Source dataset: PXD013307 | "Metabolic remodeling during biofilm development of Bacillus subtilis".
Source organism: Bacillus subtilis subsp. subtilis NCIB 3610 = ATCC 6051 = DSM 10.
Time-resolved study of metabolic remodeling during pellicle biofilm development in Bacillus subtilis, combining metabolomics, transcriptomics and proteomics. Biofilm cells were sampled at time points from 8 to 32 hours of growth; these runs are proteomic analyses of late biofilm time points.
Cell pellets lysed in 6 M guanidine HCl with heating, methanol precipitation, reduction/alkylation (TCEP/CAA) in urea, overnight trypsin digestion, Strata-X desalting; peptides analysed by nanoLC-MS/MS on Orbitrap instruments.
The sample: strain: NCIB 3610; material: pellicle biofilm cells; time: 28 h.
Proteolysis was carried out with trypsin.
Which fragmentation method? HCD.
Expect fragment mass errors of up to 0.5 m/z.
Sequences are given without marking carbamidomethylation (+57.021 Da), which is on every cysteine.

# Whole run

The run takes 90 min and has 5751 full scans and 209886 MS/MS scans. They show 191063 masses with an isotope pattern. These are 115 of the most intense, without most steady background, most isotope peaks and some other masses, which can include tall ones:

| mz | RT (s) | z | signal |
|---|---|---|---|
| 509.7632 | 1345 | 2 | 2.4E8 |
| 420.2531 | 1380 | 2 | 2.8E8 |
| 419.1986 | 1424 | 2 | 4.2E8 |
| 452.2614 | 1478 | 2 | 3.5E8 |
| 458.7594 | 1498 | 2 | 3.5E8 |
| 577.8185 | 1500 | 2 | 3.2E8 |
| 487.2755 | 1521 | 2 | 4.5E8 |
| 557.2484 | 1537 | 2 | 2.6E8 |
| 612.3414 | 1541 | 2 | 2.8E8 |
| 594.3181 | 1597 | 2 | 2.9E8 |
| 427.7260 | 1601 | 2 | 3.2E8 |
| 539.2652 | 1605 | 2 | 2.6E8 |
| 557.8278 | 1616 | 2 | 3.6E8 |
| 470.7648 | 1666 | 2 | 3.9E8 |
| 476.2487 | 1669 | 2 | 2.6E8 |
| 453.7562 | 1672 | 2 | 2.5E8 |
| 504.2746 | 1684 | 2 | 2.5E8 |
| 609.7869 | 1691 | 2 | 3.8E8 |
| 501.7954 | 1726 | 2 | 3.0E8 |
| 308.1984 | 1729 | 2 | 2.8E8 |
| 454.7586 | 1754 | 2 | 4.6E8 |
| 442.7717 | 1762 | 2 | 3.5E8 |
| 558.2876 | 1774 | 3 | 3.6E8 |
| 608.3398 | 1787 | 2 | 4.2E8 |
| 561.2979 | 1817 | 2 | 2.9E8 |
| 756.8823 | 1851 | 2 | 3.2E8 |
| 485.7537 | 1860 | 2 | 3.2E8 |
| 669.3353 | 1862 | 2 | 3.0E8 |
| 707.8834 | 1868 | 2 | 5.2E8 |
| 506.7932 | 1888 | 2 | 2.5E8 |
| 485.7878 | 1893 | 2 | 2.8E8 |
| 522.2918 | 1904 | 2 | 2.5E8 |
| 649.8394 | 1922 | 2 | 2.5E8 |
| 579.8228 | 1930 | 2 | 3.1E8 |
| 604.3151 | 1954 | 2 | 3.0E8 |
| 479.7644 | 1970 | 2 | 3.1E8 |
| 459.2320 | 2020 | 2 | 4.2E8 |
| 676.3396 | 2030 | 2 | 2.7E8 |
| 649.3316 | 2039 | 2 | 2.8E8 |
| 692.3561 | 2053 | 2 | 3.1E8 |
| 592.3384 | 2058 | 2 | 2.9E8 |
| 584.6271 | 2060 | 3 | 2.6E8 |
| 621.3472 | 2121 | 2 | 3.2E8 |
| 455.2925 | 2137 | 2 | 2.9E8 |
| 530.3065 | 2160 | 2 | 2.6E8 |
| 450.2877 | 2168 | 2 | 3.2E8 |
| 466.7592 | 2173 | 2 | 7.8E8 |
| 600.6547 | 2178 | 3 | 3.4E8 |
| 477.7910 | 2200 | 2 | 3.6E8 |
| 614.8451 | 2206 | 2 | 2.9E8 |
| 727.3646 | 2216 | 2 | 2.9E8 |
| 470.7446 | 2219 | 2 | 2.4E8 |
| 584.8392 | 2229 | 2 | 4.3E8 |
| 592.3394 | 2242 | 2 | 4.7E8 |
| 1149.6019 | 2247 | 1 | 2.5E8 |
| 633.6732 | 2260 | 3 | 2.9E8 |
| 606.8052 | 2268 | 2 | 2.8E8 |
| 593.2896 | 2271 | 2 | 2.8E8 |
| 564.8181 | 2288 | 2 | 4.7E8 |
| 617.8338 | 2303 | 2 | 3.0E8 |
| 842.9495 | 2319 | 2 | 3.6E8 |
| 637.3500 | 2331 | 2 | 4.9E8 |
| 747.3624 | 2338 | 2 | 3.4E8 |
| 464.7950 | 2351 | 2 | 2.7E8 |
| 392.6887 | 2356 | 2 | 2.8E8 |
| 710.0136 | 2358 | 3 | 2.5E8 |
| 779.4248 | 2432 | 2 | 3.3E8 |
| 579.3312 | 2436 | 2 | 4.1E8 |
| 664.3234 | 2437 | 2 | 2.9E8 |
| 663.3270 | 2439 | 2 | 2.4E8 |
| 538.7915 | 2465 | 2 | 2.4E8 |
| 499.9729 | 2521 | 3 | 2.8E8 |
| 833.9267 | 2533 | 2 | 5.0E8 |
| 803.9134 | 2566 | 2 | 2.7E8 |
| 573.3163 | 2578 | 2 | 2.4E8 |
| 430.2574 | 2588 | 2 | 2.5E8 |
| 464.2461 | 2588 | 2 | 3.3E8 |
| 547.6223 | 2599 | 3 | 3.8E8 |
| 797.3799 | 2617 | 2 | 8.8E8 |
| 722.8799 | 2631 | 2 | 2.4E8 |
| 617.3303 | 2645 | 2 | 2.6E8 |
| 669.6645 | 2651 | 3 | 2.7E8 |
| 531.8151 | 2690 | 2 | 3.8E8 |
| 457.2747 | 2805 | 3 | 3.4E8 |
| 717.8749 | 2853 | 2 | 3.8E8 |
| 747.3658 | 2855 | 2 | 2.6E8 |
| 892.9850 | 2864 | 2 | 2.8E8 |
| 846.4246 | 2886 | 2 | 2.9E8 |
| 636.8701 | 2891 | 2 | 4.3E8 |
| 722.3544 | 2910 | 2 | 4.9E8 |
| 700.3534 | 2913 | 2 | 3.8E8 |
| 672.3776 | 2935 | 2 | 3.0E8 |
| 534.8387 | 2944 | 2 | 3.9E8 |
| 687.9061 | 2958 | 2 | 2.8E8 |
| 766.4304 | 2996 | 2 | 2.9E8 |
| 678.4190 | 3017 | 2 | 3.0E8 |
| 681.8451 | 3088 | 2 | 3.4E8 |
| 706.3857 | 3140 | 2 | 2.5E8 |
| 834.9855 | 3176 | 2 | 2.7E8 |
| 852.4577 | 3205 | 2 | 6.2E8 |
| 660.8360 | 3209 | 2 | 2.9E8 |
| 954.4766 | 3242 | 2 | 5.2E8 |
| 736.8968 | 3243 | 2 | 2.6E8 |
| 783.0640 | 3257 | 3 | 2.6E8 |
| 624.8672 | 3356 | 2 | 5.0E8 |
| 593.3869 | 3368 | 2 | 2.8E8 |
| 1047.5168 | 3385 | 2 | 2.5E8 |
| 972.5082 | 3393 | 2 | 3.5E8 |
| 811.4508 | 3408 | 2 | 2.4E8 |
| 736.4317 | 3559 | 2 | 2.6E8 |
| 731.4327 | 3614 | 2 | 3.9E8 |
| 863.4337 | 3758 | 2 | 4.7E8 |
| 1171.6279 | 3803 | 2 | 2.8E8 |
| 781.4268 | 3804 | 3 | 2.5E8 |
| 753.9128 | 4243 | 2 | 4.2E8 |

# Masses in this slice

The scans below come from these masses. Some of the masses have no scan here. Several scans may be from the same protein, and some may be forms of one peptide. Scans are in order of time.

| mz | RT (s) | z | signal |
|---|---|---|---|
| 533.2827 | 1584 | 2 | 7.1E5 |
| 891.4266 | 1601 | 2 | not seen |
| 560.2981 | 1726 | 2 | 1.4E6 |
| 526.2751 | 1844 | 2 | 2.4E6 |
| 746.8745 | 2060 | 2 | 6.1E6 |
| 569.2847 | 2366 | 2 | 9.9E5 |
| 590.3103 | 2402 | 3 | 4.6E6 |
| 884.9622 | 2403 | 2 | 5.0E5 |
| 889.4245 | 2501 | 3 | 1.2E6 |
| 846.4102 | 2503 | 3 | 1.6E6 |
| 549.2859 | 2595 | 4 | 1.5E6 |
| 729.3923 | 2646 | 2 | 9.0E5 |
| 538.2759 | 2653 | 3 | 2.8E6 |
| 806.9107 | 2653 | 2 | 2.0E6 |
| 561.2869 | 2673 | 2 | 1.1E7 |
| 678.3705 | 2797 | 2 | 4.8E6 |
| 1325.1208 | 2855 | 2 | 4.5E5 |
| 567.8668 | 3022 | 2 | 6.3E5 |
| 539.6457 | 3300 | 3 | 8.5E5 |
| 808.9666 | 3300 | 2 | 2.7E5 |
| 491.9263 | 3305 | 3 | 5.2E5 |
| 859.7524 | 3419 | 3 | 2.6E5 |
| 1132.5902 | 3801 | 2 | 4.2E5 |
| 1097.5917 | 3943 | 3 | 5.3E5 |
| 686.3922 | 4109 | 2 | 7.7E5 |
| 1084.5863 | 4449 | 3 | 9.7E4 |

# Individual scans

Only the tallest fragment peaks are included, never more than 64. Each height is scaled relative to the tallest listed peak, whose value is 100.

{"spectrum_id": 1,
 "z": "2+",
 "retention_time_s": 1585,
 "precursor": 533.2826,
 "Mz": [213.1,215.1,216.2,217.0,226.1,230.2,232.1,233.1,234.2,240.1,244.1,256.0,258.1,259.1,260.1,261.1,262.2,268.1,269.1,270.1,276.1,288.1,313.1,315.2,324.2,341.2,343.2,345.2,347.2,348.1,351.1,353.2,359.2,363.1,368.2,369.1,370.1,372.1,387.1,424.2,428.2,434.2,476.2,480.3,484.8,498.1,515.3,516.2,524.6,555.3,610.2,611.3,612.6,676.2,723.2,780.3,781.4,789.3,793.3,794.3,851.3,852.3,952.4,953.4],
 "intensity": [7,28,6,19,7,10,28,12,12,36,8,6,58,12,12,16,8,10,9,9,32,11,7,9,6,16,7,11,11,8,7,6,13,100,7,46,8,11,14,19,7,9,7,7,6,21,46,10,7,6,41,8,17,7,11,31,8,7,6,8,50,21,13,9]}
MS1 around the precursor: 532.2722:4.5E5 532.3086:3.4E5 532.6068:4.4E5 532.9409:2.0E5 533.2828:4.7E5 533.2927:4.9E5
Best hit: LTAGIGEYNK
Assignment confidence: 0.99
Other possibilities: -
Protein: Uncharacterized protein YhgE (yhgE, P32399)
What each peak is: y2 (261.1), y3 (424.2), y5 (610.2), y6 (723.2), y7 (780.3), y8 (851.3), y9 (952.4), b2 (215.1), b4 (343.2), y2-NH3 (244.1), b3-H2O (268.1), a3 (258.1), a4 (315.2), a5 (428.2), y5 isotope (611.3), y7 isotope (781.4), y8 isotope (852.3), y9 isotope (953.4)

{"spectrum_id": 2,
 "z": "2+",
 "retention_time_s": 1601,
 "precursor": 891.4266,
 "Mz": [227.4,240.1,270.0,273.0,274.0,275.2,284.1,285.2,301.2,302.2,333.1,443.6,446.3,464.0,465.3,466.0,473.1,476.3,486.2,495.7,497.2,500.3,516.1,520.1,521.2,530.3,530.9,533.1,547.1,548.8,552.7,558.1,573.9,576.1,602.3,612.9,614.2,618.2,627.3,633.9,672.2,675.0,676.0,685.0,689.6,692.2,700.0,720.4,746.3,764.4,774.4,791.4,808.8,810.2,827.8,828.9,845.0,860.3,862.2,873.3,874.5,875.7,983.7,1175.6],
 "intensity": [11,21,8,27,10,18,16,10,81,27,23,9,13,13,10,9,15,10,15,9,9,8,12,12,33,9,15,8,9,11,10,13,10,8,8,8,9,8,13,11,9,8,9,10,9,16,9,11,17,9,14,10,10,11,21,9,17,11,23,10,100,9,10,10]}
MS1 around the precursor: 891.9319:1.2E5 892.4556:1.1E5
Best hit: YHTNAGSNYVGATIGEK
Assignment confidence: 0.99
Other possibilities: -
Protein: Uncharacterized protein YhgE (yhgE, P32399)
What each peak is: y3 (333.1), y4 (446.3), y5 (547.1), y6 (618.2), y8 (774.4), y13²⁺ (633.9), b2 (301.2), b4 (516.1), y5-NH3 (530.3), b6-NH3 (627.3), a2 (273.0)

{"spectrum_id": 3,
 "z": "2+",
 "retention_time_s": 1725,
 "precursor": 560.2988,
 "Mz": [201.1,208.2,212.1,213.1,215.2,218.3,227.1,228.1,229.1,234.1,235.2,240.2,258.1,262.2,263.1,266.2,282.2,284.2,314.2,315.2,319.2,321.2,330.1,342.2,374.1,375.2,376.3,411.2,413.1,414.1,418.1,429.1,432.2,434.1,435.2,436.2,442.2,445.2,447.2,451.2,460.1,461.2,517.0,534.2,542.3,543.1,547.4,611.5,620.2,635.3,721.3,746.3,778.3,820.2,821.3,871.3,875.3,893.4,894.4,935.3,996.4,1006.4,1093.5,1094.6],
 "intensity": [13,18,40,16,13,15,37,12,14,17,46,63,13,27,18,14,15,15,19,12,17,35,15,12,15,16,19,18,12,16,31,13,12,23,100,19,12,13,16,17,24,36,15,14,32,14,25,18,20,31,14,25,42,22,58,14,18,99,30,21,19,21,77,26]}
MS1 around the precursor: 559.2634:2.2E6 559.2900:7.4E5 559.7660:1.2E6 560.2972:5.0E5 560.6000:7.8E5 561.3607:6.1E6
Best hit: LLDGTGELSSK
Assignment confidence: 0.99
Other possibilities: -
Protein: Uncharacterized protein YhgE (yhgE, P32399)
What each peak is: y2 (234.1), y3 (321.2), y4 (434.1), y5²⁺ (282.2), y6 (620.2), y7 (721.3), y8 (778.3), y9 (893.4), y9²⁺ (447.2), y10 (1006.4), b2 (227.1), b3 (342.2), y9-H2O (875.3), y9 isotope (894.4)

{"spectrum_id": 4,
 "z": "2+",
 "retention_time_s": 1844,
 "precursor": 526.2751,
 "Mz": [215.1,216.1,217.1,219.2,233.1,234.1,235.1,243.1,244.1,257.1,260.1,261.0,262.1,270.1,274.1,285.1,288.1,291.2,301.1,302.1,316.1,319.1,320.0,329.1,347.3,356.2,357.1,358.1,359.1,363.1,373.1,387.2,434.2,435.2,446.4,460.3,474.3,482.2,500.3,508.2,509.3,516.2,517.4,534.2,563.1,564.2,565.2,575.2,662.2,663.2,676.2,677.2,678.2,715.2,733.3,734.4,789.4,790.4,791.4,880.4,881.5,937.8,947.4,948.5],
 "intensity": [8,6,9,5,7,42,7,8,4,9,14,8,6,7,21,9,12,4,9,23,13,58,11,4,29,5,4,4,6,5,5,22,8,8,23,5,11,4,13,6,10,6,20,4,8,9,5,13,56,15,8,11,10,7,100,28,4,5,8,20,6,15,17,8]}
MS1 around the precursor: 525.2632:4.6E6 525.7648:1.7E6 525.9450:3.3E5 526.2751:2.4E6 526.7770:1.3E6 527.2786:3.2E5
Best hit: NGFASEVISK
Assignment confidence: 0.80
Other possibilities: NGFASEVLSK 0.15
I/L variants: identical fragment masses.
Protein: Uncharacterized N-acetyltransferase YoaA (yoaA, O34569)
What each peak is (first sequence): y2 (234.1), y3 (347.3), y4 (446.4), y5 (575.2), y5²⁺ (288.1), y6 (662.2), y7 (733.3), y8 (880.4), b3 (319.1), y2-NH3 (217.1), b3-H2O (301.1), b3-NH3 (302.1), b4-NH3 (373.1), a3 (291.2), a8 (790.4), precursor-H2O²⁺ (517.4), y6 isotope (663.2), y7 isotope (734.4), y8 isotope (881.5)

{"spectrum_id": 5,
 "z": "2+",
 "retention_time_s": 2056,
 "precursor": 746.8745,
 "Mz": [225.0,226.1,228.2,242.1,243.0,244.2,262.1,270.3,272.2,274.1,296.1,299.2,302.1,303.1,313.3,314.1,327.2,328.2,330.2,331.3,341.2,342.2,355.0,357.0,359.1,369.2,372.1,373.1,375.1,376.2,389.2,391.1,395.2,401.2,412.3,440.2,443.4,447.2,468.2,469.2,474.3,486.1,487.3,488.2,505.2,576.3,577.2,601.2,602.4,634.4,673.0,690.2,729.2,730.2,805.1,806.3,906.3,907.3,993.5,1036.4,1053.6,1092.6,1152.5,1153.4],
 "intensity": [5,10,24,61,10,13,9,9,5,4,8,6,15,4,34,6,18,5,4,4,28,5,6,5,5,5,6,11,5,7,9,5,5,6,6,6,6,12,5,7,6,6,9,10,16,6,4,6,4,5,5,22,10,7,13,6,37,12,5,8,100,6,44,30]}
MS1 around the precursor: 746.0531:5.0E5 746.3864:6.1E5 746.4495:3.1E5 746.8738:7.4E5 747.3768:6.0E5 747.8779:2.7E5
Best hit: IGAVVFTDNEASNR
Assignment confidence: 0.99
Other possibilities: -
Protein: Uncharacterized N-acetyltransferase YoaA (yoaA, O34569)
What each peak is: y3 (376.2), y4 (447.2), y5 (576.3), y6 (690.2), y8 (906.3), y9 (1053.6), y10 (1152.5), b3 (242.1), b4 (341.2), b5 (440.2), y3-NH3 (359.1), y9-NH3 (1036.4), a4 (313.3), a5 (412.3), y8 isotope (907.3), y10 isotope (1153.4)

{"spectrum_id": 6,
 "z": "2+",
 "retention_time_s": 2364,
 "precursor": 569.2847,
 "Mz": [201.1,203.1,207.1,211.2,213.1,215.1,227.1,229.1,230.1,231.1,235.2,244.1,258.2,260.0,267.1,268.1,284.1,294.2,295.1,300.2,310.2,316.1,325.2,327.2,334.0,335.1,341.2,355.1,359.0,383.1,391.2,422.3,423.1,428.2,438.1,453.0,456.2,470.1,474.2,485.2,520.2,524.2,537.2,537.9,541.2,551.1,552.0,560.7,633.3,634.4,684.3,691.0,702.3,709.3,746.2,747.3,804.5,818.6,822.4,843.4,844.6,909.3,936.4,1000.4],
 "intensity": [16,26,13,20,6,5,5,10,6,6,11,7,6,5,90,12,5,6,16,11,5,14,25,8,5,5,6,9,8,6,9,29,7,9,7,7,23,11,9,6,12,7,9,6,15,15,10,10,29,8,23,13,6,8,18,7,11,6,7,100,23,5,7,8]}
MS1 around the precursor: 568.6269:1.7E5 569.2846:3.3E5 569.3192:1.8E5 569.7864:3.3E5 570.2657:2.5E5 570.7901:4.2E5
Best hit: M[+15.9949]FPILETDR
Assignment confidence: 0.99
Other possibilities: -
Protein: Uncharacterized N-acetyltransferase YoaA (yoaA, O34569)
What each peak is: y3 (391.2), y4 (520.2), y5 (633.3), y6 (746.2), y7 (843.4), y7²⁺ (422.3), b2 (295.1), b6 (747.3), a2 (267.1), y5 isotope (634.4), y7 isotope (844.6)

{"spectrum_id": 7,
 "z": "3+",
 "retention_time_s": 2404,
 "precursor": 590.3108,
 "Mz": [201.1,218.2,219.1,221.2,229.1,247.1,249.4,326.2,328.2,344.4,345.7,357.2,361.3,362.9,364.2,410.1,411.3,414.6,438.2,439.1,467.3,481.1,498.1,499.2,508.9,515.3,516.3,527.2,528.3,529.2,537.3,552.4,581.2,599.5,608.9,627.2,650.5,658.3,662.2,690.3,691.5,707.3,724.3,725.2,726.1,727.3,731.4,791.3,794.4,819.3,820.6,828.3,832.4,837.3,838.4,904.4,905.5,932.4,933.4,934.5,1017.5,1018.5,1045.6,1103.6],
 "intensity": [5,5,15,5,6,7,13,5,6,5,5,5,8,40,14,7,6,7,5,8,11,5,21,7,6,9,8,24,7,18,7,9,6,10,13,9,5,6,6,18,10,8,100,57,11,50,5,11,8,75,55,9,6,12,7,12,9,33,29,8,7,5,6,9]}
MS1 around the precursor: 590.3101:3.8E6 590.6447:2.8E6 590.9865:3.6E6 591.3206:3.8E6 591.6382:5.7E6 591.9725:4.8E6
Best hit: RAEIGYEIIPEHWR
Assignment confidence: 0.99
Other possibilities: -
Protein: Uncharacterized N-acetyltransferase YoaA (yoaA, O34569)
What each peak is: y3 (498.1), y3²⁺ (249.4), y4 (627.2), y5 (724.3), y5²⁺ (362.9), y6 (837.3), y10²⁺ (650.5), b3 (357.2), b5 (527.2), b6 (690.3), b6²⁺ (345.7), b7 (819.3), b7²⁺ (410.1), b8 (932.4), b9 (1045.6), y3-NH3 (481.1), y5-NH3 or y11²⁺ (707.3), b5 isotope (528.3), y5 isotope (725.2), y6 isotope (838.4)

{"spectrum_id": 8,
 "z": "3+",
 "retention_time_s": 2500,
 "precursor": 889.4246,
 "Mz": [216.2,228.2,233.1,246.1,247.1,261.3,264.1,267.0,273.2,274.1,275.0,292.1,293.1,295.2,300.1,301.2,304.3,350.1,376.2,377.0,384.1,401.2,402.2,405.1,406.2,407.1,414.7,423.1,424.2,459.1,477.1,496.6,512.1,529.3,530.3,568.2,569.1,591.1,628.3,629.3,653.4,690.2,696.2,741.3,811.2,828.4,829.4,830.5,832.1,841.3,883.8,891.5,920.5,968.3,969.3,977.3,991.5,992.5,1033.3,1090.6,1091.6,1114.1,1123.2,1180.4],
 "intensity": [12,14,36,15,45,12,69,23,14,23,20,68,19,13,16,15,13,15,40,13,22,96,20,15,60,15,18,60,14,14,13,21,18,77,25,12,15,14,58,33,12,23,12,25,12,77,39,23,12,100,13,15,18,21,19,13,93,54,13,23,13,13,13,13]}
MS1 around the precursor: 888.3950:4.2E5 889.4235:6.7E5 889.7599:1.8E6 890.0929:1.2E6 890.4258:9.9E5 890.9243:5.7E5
Best hit: QYMYQNGTPYDTNVYSIVKPRE
Assignment confidence: 0.99
Other possibilities: -
Protein: Uncharacterized N-acetyltransferase YoaA (yoaA, O34569)
What each peak is: y2 (304.3), y3 (401.2), y4 (529.3), y5 (628.3), y6 (741.3), y7 (828.4), y8 (991.5), y9 (1090.6), y11²⁺ (653.4), y14²⁺ (841.3), y15²⁺ (891.5), b2 (292.1), b3 (423.1), y3-NH3 (384.1), b2-H2O (274.1), b3-H2O (405.1), b4-H2O (568.2), b4-NH3 (569.1), b5-H2O (696.2), b6-NH3 (811.2), a2 (264.1), y7²⁺ or b6²⁺ (414.7), y3 isotope (402.2), b3 isotope (424.2), y4 isotope (530.3), y7 isotope (829.4), y8 isotope (992.5), y9 isotope (1091.6)

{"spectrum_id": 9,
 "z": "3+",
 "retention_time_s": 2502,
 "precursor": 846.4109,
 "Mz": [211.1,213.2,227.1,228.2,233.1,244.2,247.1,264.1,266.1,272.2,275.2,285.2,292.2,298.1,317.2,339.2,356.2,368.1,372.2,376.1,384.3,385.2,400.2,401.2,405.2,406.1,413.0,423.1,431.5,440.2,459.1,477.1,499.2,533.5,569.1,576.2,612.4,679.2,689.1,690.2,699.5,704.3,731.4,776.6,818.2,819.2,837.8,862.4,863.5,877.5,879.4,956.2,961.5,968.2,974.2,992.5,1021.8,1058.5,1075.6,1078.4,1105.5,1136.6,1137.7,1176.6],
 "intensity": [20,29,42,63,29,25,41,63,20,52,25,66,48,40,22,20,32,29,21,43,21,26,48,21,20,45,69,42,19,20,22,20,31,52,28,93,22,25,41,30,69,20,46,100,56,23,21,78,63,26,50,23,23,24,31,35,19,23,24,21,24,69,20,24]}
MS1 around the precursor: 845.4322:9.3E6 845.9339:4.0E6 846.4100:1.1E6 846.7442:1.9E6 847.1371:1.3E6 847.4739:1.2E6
Against scan 8, the neutral mass is about 129.04 Da lighter. Shared peaks include scan 8's b2 and b3. Shifted by that mass: that scan's y3 to 272.2 (y2 here), y4 to 400.2 (y3 here), y5 to 499.2 (y4 here), y6 to 612.4 (y5 here), y7 to 699.5 (y6 here).
Best hit: QYMYQNGTPYDTNVYSIVKPR
Assignment confidence: 0.99
Other possibilities: -
Protein: Uncharacterized N-acetyltransferase YoaA (yoaA, O34569)
What each peak is: y2 (272.2), y3 (400.2), y4 (499.2), y5 (612.4), y6 (699.5), y7 (862.4), y8 (961.5), y9 (1075.6), y10 (1176.6), y13²⁺ (776.6), b2 (292.2), b3 (423.1), b3-H2O (405.2), b3-NH3 (406.1), a2 (264.1)

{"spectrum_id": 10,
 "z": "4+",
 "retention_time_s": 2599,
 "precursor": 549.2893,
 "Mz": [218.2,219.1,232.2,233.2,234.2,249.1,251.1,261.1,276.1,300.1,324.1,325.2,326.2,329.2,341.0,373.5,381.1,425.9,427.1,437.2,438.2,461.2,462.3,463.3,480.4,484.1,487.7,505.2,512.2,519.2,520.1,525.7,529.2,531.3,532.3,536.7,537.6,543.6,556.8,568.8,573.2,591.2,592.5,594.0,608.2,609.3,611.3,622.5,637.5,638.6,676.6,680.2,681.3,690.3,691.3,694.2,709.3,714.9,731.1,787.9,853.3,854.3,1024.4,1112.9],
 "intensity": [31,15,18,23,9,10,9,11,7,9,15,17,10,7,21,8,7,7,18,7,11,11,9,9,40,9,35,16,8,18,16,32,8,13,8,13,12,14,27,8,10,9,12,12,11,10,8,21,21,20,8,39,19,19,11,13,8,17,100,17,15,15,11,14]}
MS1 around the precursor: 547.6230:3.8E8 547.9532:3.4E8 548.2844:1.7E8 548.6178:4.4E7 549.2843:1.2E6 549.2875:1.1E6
Best hit: LYNGAKATQDAIDKLTAGSEK
Assignment confidence: 0.35
Other possibilities: other 0.65
Protein: a variant or close relative of Uncharacterized protein YhgE (yhgE, P32399), if the peptide is right
What each peak is: y2 (276.1), y10²⁺ (531.3), b5 (519.2), b6²⁺ (324.1), b16³⁺ (568.8), b18³⁺ (611.3), b20²⁺ (1024.4), a2 (249.1), b17³⁺ or y6 (592.5)

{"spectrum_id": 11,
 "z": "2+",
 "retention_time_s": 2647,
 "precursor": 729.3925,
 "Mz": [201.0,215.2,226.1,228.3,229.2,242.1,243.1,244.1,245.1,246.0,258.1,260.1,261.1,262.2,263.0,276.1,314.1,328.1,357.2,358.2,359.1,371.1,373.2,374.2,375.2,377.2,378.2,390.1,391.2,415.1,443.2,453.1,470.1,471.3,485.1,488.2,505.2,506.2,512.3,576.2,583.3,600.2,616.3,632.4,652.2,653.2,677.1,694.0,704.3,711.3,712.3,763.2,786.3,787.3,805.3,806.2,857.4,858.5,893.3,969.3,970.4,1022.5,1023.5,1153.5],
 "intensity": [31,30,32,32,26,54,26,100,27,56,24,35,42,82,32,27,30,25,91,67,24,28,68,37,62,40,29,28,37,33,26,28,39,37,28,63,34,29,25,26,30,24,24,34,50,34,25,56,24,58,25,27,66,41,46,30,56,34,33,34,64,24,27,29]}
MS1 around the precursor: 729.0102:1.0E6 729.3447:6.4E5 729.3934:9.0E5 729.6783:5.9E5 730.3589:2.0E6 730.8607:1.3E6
Best hit: MNELLAGLQNVQK
Assignment confidence: 0.99
Other possibilities: -
Protein: Uncharacterized protein YhgE (yhgE, P32399)
What each peak is: y3 (374.2), y5 (616.3), y7 (786.3), y8 (857.4), b2 (246.0), b3 (375.2), y2-NH3 (258.1), b5-H2O (583.3), b7-H2O (711.3), b4-H2O or y4-H2O (470.1), y4 or b4 (488.2), y9 or b9 (970.4), y7 isotope (787.3), y8 isotope (858.5)

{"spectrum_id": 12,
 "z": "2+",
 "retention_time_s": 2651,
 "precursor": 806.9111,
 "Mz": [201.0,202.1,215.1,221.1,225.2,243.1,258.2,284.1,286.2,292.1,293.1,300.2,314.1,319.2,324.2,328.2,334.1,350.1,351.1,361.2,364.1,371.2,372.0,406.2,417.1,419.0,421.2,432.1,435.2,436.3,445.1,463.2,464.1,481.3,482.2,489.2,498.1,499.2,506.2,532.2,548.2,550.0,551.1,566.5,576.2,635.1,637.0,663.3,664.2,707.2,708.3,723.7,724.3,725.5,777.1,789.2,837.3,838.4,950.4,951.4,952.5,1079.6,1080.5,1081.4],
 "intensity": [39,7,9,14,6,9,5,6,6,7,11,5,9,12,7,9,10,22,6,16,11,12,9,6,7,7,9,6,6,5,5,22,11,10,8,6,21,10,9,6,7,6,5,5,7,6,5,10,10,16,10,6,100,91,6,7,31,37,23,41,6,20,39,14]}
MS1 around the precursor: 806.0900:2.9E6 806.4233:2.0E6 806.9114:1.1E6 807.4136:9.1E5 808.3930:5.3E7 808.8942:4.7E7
Relative to scan 7, the neutral mass is about 156.10 Da lighter. Recurring here: scan 7's y3, y5 and y6. Shifted by that mass: that scan's b3 to 201.0 (b2 here), b5 to 371.2 (b4 here), b7 to 663.3 (b6 here).
Best hit: AEIGYEIIPEHWR
Assignment confidence: 0.99
Other possibilities: -
Protein: Uncharacterized N-acetyltransferase YoaA (yoaA, O34569)
What each peak is: y2 (361.2), y3 (498.1), y5 (724.3), y6 (837.3), y7 (950.4), y8 (1079.6), b2 (201.0), b3 (314.1), b4 (371.2), b6 (663.3), a3 (286.2), a5 (506.2), y5-NH3 or y11²⁺ (707.2)

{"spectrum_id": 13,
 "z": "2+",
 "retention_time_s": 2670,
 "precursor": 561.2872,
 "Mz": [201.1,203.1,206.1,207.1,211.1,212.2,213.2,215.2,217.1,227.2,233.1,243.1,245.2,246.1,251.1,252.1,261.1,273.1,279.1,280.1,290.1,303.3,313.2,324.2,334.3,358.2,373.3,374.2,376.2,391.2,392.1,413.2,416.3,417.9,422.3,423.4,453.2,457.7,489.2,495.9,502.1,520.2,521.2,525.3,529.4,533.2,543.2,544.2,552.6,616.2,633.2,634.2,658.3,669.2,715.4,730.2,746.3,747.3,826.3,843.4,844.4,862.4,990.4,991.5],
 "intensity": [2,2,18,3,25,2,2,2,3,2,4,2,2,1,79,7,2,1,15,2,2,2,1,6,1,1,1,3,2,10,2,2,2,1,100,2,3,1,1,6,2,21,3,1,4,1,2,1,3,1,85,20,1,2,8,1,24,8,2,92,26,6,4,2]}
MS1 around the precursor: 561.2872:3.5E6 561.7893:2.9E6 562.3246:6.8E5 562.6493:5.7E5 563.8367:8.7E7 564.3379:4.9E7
Relative to scan 6, the neutral mass is about 16.00 Da lighter. Shared peaks include scan 6's y3, y4, y5, y6, y7 and y7²⁺. Moved by the same mass: scan 6's b2 to 279.1.
Best hit: MFPILETDR
Assignment confidence: 0.99
Other possibilities: -
Protein: Uncharacterized N-acetyltransferase YoaA (yoaA, O34569)
What each peak is: y2 (290.1), y3 (391.2), y4 (520.2), y5 (633.2), y6 (746.3), y7 (843.4), y7²⁺ (422.3), y8 (990.4), y8²⁺ (495.9), b2 (279.1), b3 (376.2), y7-NH3 (826.3), a2 (251.1), y3 isotope (392.1), y4 isotope (521.2), y5 isotope (634.2), y6 isotope (747.3), y7 isotope (844.4), y8 isotope (991.5)

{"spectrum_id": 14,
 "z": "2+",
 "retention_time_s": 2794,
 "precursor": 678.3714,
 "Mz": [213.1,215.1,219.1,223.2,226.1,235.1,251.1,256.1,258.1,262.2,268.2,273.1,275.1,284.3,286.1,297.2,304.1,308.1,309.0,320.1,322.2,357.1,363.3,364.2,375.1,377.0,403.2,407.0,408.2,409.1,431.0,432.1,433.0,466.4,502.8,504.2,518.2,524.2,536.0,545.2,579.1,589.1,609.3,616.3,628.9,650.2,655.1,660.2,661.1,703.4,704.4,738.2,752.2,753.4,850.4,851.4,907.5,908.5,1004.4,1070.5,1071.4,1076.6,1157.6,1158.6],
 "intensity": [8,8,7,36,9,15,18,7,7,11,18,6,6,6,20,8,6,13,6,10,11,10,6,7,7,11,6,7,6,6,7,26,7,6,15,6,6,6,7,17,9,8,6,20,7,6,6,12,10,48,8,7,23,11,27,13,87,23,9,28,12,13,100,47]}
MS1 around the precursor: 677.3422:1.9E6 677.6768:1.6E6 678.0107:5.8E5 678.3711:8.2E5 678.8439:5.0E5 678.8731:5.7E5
Best hit: VVSYGFSALGLSR
Assignment confidence: 0.99
Other possibilities: -
Protein: Uncharacterized N-acetyltransferase YoaA (yoaA, O34569)
What each peak is: y2 (262.2), y3 (375.1), y4 (432.1), y5 (545.2), y6 (616.3), y7 (703.4), y8 (850.4), y9 (907.5), y10 (1070.5), y11 (1157.6), y12²⁺ (628.9), b3 (286.1), y3-H2O (357.1), b3-H2O (268.2), b4-H2O (431.0), b11-H2O (1076.6), a3 (258.1), y4 isotope (433.0), y7 isotope (704.4), y8 isotope (851.4), y9 isotope (908.5), y10 isotope (1071.4), y11 isotope (1158.6)

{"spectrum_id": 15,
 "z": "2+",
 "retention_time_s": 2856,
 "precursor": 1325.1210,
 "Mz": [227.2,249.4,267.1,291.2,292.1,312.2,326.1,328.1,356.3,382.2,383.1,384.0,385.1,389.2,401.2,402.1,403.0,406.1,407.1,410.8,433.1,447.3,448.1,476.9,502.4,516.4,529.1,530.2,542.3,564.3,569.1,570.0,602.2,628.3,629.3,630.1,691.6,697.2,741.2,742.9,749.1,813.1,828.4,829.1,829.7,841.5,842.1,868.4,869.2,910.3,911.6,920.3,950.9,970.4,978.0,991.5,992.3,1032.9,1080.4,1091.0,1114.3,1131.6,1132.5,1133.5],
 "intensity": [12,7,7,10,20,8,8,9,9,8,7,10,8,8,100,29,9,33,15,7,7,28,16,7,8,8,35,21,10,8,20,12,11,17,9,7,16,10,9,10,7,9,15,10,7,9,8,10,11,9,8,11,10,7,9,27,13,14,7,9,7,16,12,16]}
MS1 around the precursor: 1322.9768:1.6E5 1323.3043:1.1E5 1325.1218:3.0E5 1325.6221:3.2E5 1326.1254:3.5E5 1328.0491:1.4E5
Relative to scan 8, the neutral mass is about 17.02 Da lighter. The peaks in common include scan 8's y3, y4, y5, y7 and y8. Shifted by that mass: that scan's b3 to 406.1.
Best hit: [-17.0265]-QYMYQNGTPYDTNVYSIVKPRE
Assignment confidence: 0.99
Other possibilities: -
Protein: Uncharacterized N-acetyltransferase YoaA (yoaA, O34569)
What each peak is: y3 (401.2), y4 (529.1), y5 (628.3), y7 (828.4), y8 (991.5), b3 (406.1), b4 (569.1), b5 (697.2), b3-NH3 (389.2), y3 isotope (402.1), y5 isotope (629.3), y8 isotope (992.3)

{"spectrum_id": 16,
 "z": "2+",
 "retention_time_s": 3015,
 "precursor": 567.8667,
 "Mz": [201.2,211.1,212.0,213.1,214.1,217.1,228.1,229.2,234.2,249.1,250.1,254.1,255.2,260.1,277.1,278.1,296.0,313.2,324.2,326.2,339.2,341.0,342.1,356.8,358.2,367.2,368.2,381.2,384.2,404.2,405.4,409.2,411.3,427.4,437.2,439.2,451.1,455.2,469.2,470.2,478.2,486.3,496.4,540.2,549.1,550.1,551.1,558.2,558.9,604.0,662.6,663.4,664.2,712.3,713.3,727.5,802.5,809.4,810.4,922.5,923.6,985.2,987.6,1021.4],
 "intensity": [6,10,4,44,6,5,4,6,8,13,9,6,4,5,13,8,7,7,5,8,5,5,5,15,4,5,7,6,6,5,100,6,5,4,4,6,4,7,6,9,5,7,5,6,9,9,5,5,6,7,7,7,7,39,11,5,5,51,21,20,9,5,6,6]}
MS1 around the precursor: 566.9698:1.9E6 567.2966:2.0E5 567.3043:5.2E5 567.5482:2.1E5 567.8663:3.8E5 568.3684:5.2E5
Best hit: IVLPPELVVR
Assignment confidence: 0.99
Other possibilities: -
Protein: Transcriptional regulator of the myo-inositol catabolic operon (B4122_0595, A0AAP1EED8)
What each peak is: y4 (486.3), y6 (712.3), y6²⁺ (356.8), y7 (809.4), y7²⁺ (405.4), y8 (922.5), b2 (213.1), b3 (326.2), y6 isotope (713.3), y7 isotope (810.4), y8 isotope (923.6)

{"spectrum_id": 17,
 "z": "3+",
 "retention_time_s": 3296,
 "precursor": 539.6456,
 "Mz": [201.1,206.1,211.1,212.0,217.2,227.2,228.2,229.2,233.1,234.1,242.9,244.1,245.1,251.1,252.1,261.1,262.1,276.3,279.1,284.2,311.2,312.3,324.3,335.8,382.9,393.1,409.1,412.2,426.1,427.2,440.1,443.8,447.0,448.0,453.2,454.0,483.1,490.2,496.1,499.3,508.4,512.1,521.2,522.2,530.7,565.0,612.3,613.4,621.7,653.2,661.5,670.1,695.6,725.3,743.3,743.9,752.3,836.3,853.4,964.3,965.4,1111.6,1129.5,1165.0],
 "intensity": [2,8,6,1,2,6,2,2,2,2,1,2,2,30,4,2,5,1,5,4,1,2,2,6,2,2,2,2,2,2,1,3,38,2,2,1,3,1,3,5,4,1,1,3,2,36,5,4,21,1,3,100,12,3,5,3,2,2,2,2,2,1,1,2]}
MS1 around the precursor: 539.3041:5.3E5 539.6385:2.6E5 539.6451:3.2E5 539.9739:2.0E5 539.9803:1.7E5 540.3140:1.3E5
Relative to scan 13, the neutral mass is about 495.36 Da heavier. Shared peaks include that scan's b2. Shifted by that mass, divided by the ion's charge: scan 13's y7²⁺ to 670.1 (y11²⁺ here), y8²⁺ to 743.3 (y12²⁺ here).
Best hit: MFPILETDRLILR
Assignment confidence: 0.99
Other possibilities: -
Protein: Uncharacterized N-acetyltransferase YoaA (yoaA, O34569)
What each peak is: y5²⁺ (335.8), y7²⁺ (443.8), y8²⁺ (508.4), y9²⁺ (565.0), y10²⁺ (621.7), y11²⁺ (670.1), y11³⁺ (447.0), y12²⁺ (743.3), b2 (279.1), y8-H2O²⁺ (499.3), y10-H2O²⁺ (612.3), a2 (251.1)

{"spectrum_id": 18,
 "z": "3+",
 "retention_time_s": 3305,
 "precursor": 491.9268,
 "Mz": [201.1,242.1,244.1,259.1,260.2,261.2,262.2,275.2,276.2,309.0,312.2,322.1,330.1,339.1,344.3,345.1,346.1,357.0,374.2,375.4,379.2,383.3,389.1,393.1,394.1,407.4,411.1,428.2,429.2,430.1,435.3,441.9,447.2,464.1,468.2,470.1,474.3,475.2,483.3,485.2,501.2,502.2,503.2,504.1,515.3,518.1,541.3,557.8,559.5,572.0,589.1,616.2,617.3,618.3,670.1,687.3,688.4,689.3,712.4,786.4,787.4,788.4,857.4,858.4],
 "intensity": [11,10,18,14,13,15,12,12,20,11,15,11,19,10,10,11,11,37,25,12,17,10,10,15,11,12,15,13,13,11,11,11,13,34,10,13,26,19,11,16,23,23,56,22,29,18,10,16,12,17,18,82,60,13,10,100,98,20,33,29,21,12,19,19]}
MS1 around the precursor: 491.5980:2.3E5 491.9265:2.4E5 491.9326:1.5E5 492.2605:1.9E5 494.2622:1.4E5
Relative to scan 11, the neutral mass is about 15.99 Da heavier. Recurring here: scan 11's y3, y5, y7 and y8.
Best hit: M[+15.9949]NELLAGLQNVQK
Assignment confidence: 0.85
Other possibilities: other 0.15
Protein: Uncharacterized protein YhgE (yhgE, P32399)
What each peak is: y2 (275.2), y3 (374.2), y5 (616.2), y7 (786.4), y8 (857.4), y6-NH3 (712.4)

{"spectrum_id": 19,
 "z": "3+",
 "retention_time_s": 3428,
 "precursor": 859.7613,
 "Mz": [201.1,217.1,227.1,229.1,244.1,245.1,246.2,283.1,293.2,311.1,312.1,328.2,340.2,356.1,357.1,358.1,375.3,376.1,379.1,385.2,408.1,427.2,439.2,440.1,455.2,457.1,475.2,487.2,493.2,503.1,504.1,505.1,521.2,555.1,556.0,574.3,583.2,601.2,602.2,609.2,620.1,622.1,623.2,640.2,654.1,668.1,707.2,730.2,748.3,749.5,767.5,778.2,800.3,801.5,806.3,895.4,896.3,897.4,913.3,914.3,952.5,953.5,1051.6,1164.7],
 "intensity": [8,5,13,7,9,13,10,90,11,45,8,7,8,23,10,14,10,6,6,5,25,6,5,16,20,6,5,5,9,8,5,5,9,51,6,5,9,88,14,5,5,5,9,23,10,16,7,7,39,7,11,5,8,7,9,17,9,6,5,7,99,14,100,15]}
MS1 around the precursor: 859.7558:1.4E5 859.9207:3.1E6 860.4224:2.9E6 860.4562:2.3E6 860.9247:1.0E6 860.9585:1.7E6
Best hit: none found

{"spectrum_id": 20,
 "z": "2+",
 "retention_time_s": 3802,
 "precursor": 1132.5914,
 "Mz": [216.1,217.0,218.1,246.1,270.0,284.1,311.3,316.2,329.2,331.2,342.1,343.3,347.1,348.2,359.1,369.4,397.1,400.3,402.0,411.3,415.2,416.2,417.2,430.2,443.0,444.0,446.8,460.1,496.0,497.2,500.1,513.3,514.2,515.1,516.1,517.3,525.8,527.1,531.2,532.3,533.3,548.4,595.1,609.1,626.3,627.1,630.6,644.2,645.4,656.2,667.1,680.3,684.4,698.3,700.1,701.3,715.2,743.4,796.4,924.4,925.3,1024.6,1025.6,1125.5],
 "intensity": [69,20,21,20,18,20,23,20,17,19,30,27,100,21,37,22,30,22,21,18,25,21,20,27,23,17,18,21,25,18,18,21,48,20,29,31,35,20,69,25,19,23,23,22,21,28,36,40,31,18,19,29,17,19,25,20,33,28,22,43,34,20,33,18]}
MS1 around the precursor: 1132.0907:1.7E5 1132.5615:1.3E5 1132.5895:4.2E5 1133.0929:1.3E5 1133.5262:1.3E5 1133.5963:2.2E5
Best hit: TNMIALVAPDISNPFYGELAK
Assignment confidence: 0.99
Other possibilities: -
Protein: Transcriptional regulator of the myo-inositol catabolic operon (B4122_0595, A0AAP1EED8)
What each peak is: y2 (218.1), y3 (331.2), y5 (517.3), y6 (680.3), y8 (924.4), y10 (1125.5), b2 (216.1), b3 (347.1), b5 (531.2), b6 (644.2), b7 (743.4), b5-H2O (513.3), b5-NH3 (514.2), b6-H2O (626.3), b8-H2O (796.4), b4 or y4 (460.1), b5-NH3 isotope (515.1), b5 isotope (532.3)

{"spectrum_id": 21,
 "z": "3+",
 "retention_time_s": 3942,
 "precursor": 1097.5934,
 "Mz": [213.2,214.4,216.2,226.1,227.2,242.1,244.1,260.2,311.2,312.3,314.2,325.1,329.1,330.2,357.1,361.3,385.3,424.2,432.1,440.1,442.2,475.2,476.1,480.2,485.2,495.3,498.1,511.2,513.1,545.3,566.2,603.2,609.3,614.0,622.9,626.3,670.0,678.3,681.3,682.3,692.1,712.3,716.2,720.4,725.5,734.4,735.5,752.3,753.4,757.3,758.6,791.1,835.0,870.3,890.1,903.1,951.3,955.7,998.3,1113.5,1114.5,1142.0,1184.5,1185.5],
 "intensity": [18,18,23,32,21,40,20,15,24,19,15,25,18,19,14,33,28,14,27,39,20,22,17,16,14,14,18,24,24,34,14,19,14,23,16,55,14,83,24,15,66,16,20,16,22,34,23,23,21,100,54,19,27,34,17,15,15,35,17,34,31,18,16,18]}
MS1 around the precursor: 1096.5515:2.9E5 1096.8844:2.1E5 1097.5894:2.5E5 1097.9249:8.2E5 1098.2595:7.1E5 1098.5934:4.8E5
Best hit: KLPQVDAPDFDQILSQLPTADQLPDIATIK
Assignment confidence: 0.99
Other possibilities: -
Protein: Uncharacterized protein YhgE (yhgE, P32399)
What each peak is: y2 (260.2), y3 (361.3), y4 (432.1), y5 (545.3), y7 (757.3), y8 (870.3), y10 (1113.5), y11 (1184.5), b2 (242.1), b5 (566.2), b6 (681.3), b7 (752.3), b12²⁺ (678.3), b13²⁺ (734.4), b14²⁺ (791.1), a3 (311.2)

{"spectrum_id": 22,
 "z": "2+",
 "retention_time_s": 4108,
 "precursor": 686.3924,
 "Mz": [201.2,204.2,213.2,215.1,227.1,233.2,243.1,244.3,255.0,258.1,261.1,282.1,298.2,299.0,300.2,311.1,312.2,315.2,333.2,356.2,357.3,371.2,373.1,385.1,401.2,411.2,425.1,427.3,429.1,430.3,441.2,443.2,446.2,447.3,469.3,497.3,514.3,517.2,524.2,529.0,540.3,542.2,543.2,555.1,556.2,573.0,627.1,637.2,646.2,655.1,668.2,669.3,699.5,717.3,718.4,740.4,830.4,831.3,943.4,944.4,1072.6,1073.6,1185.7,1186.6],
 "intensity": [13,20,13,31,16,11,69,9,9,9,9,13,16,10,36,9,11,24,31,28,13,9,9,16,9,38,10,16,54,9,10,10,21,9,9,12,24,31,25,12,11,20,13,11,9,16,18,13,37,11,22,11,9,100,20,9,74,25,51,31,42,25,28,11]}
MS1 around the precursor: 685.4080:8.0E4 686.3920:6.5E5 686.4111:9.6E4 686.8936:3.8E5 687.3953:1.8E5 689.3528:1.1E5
Best hit: SVIELLAEAIEGK
Assignment confidence: 0.99
Other possibilities: -
Protein: Transcriptional regulator of the myo-inositol catabolic operon (B4122_0595, A0AAP1EED8)
What each peak is: y2 (204.2), y3 (333.2), y4 (446.2), y5 (517.2), y6 (646.2), y7 (717.3), y8 (830.4), y9 (943.4), y10 (1072.6), y11 (1185.7), b3 (300.2), b4 (429.1), b5 (542.2), b3-H2O (282.1), b4-H2O (411.2), b5-H2O (524.2), a4 (401.2), a5 (514.3), b4 isotope (430.3), y7 isotope (718.4), y8 isotope (831.3), y9 isotope (944.4), y10 isotope (1073.6), y11 isotope (1186.6)

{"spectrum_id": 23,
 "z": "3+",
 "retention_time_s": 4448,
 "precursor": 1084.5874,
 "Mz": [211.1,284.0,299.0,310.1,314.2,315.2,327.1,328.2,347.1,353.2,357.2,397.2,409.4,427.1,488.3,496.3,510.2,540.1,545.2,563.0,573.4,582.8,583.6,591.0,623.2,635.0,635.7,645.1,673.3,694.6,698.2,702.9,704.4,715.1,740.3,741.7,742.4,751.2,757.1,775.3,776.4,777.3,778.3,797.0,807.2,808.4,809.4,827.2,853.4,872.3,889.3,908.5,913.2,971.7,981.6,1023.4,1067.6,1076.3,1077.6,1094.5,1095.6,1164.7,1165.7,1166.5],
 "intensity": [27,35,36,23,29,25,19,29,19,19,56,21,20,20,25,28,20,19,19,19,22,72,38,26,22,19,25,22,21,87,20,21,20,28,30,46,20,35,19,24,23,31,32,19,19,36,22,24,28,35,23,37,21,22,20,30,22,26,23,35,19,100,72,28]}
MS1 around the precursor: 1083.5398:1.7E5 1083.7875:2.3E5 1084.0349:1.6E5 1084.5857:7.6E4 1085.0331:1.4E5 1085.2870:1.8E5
Best hit: VPDDLSIIGFDNTILAEMAAPPLTTVAQPIK as its M+1 isotope
Assignment confidence: 0.85
Other possibilities: other 0.15
Protein: Transcriptional regulator of the myo-inositol catabolic operon (B4122_0595, A0AAP1EED8)
What each peak is: y3 (357.2), y6²⁺ (328.2), y10 (1067.6), y11 (1164.7), y11²⁺ (582.8), b4 (427.1), b5 (540.1), b7 (740.3), b8 (853.4), a3 (284.0), y11 isotope (1165.7)

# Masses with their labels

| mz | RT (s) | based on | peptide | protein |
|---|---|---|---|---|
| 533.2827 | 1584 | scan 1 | LTAGIGEYNK | yhgE |
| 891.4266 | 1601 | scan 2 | YHTNAGSNYVGATIGEK | yhgE |
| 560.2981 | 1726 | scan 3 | LLDGTGELSSK | yhgE |
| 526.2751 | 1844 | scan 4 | NGFASEVISK (I or L uncertain) | yoaA |
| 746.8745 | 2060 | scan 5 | IGAVVFTDNEASNR | yoaA |
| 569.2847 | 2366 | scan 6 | M[+15.9949]FPILETDR | yoaA |
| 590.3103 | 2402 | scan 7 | RAEIGYEIIPEHWR | yoaA |
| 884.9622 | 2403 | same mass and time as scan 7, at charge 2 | RAEIGYEIIPEHWR | yoaA |
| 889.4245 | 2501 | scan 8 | QYMYQNGTPYDTNVYSIVKPRE | yoaA |
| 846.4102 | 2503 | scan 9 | QYMYQNGTPYDTNVYSIVKPR | yoaA |
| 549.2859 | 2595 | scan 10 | LYNGAKATQDAIDKLTAGSEK (only a guess) | a variant or close relative of yhgE, if the peptide is right |
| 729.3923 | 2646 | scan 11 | MNELLAGLQNVQK | yhgE |
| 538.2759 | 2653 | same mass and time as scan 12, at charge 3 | AEIGYEIIPEHWR | yoaA |
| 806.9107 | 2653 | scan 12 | AEIGYEIIPEHWR | yoaA |
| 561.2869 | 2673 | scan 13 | MFPILETDR | yoaA |
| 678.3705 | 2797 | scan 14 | VVSYGFSALGLSR | yoaA |
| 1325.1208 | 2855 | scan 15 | [-17.0265]-QYMYQNGTPYDTNVYSIVKPRE | yoaA |
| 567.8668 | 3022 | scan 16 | IVLPPELVVR | Transcriptional regulator of the myo-inositol catabolic operon (A0AAP1EED8) |
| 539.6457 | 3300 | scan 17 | MFPILETDRLILR | yoaA |
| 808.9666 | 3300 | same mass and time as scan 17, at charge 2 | MFPILETDRLILR | yoaA |
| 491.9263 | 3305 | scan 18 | M[+15.9949]NELLAGLQNVQK | yhgE |
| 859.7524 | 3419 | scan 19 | no label | - |
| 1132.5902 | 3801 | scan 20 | TNMIALVAPDISNPFYGELAK | Transcriptional regulator of the myo-inositol catabolic operon (A0AAP1EED8) |
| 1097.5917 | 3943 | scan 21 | KLPQVDAPDFDQILSQLPTADQLPDIATIK | yhgE |
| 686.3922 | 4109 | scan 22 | SVIELLAEAIEGK | Transcriptional regulator of the myo-inositol catabolic operon (A0AAP1EED8) |
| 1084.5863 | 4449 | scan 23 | VPDDLSIIGFDNTILAEMAAPPLTTVAQPIK as its M+1 isotope | Transcriptional regulator of the myo-inositol catabolic operon (A0AAP1EED8) |

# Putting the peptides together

- Scans 1, 2, 3, 11, 18 and 21: 5 peptides of Uncharacterized protein YhgE (yhgE, P32399). These scans cover residues 132-148, 271-283, 381-410, 468-477 and 531-541 of its 775 residues. Scan 10 may belong here too.
- Scans 4, 5, 6, 7, 8, 9, 12, 13, 14, 15 and 17: 9 peptides of Uncharacterized N-acetyltransferase YoaA (yoaA, O34569). These scans cover residues 1-13, 91-141 and 156-177 of its 177 residues.
- Scans 16, 20, 22 and 23: 4 peptides of Transcriptional regulator of the myo-inositol catabolic operon (B4122_0595, A0AAP1EED8). These scans cover residues 60-80, 266-296, 301-313 and 320-329 of its 337 residues.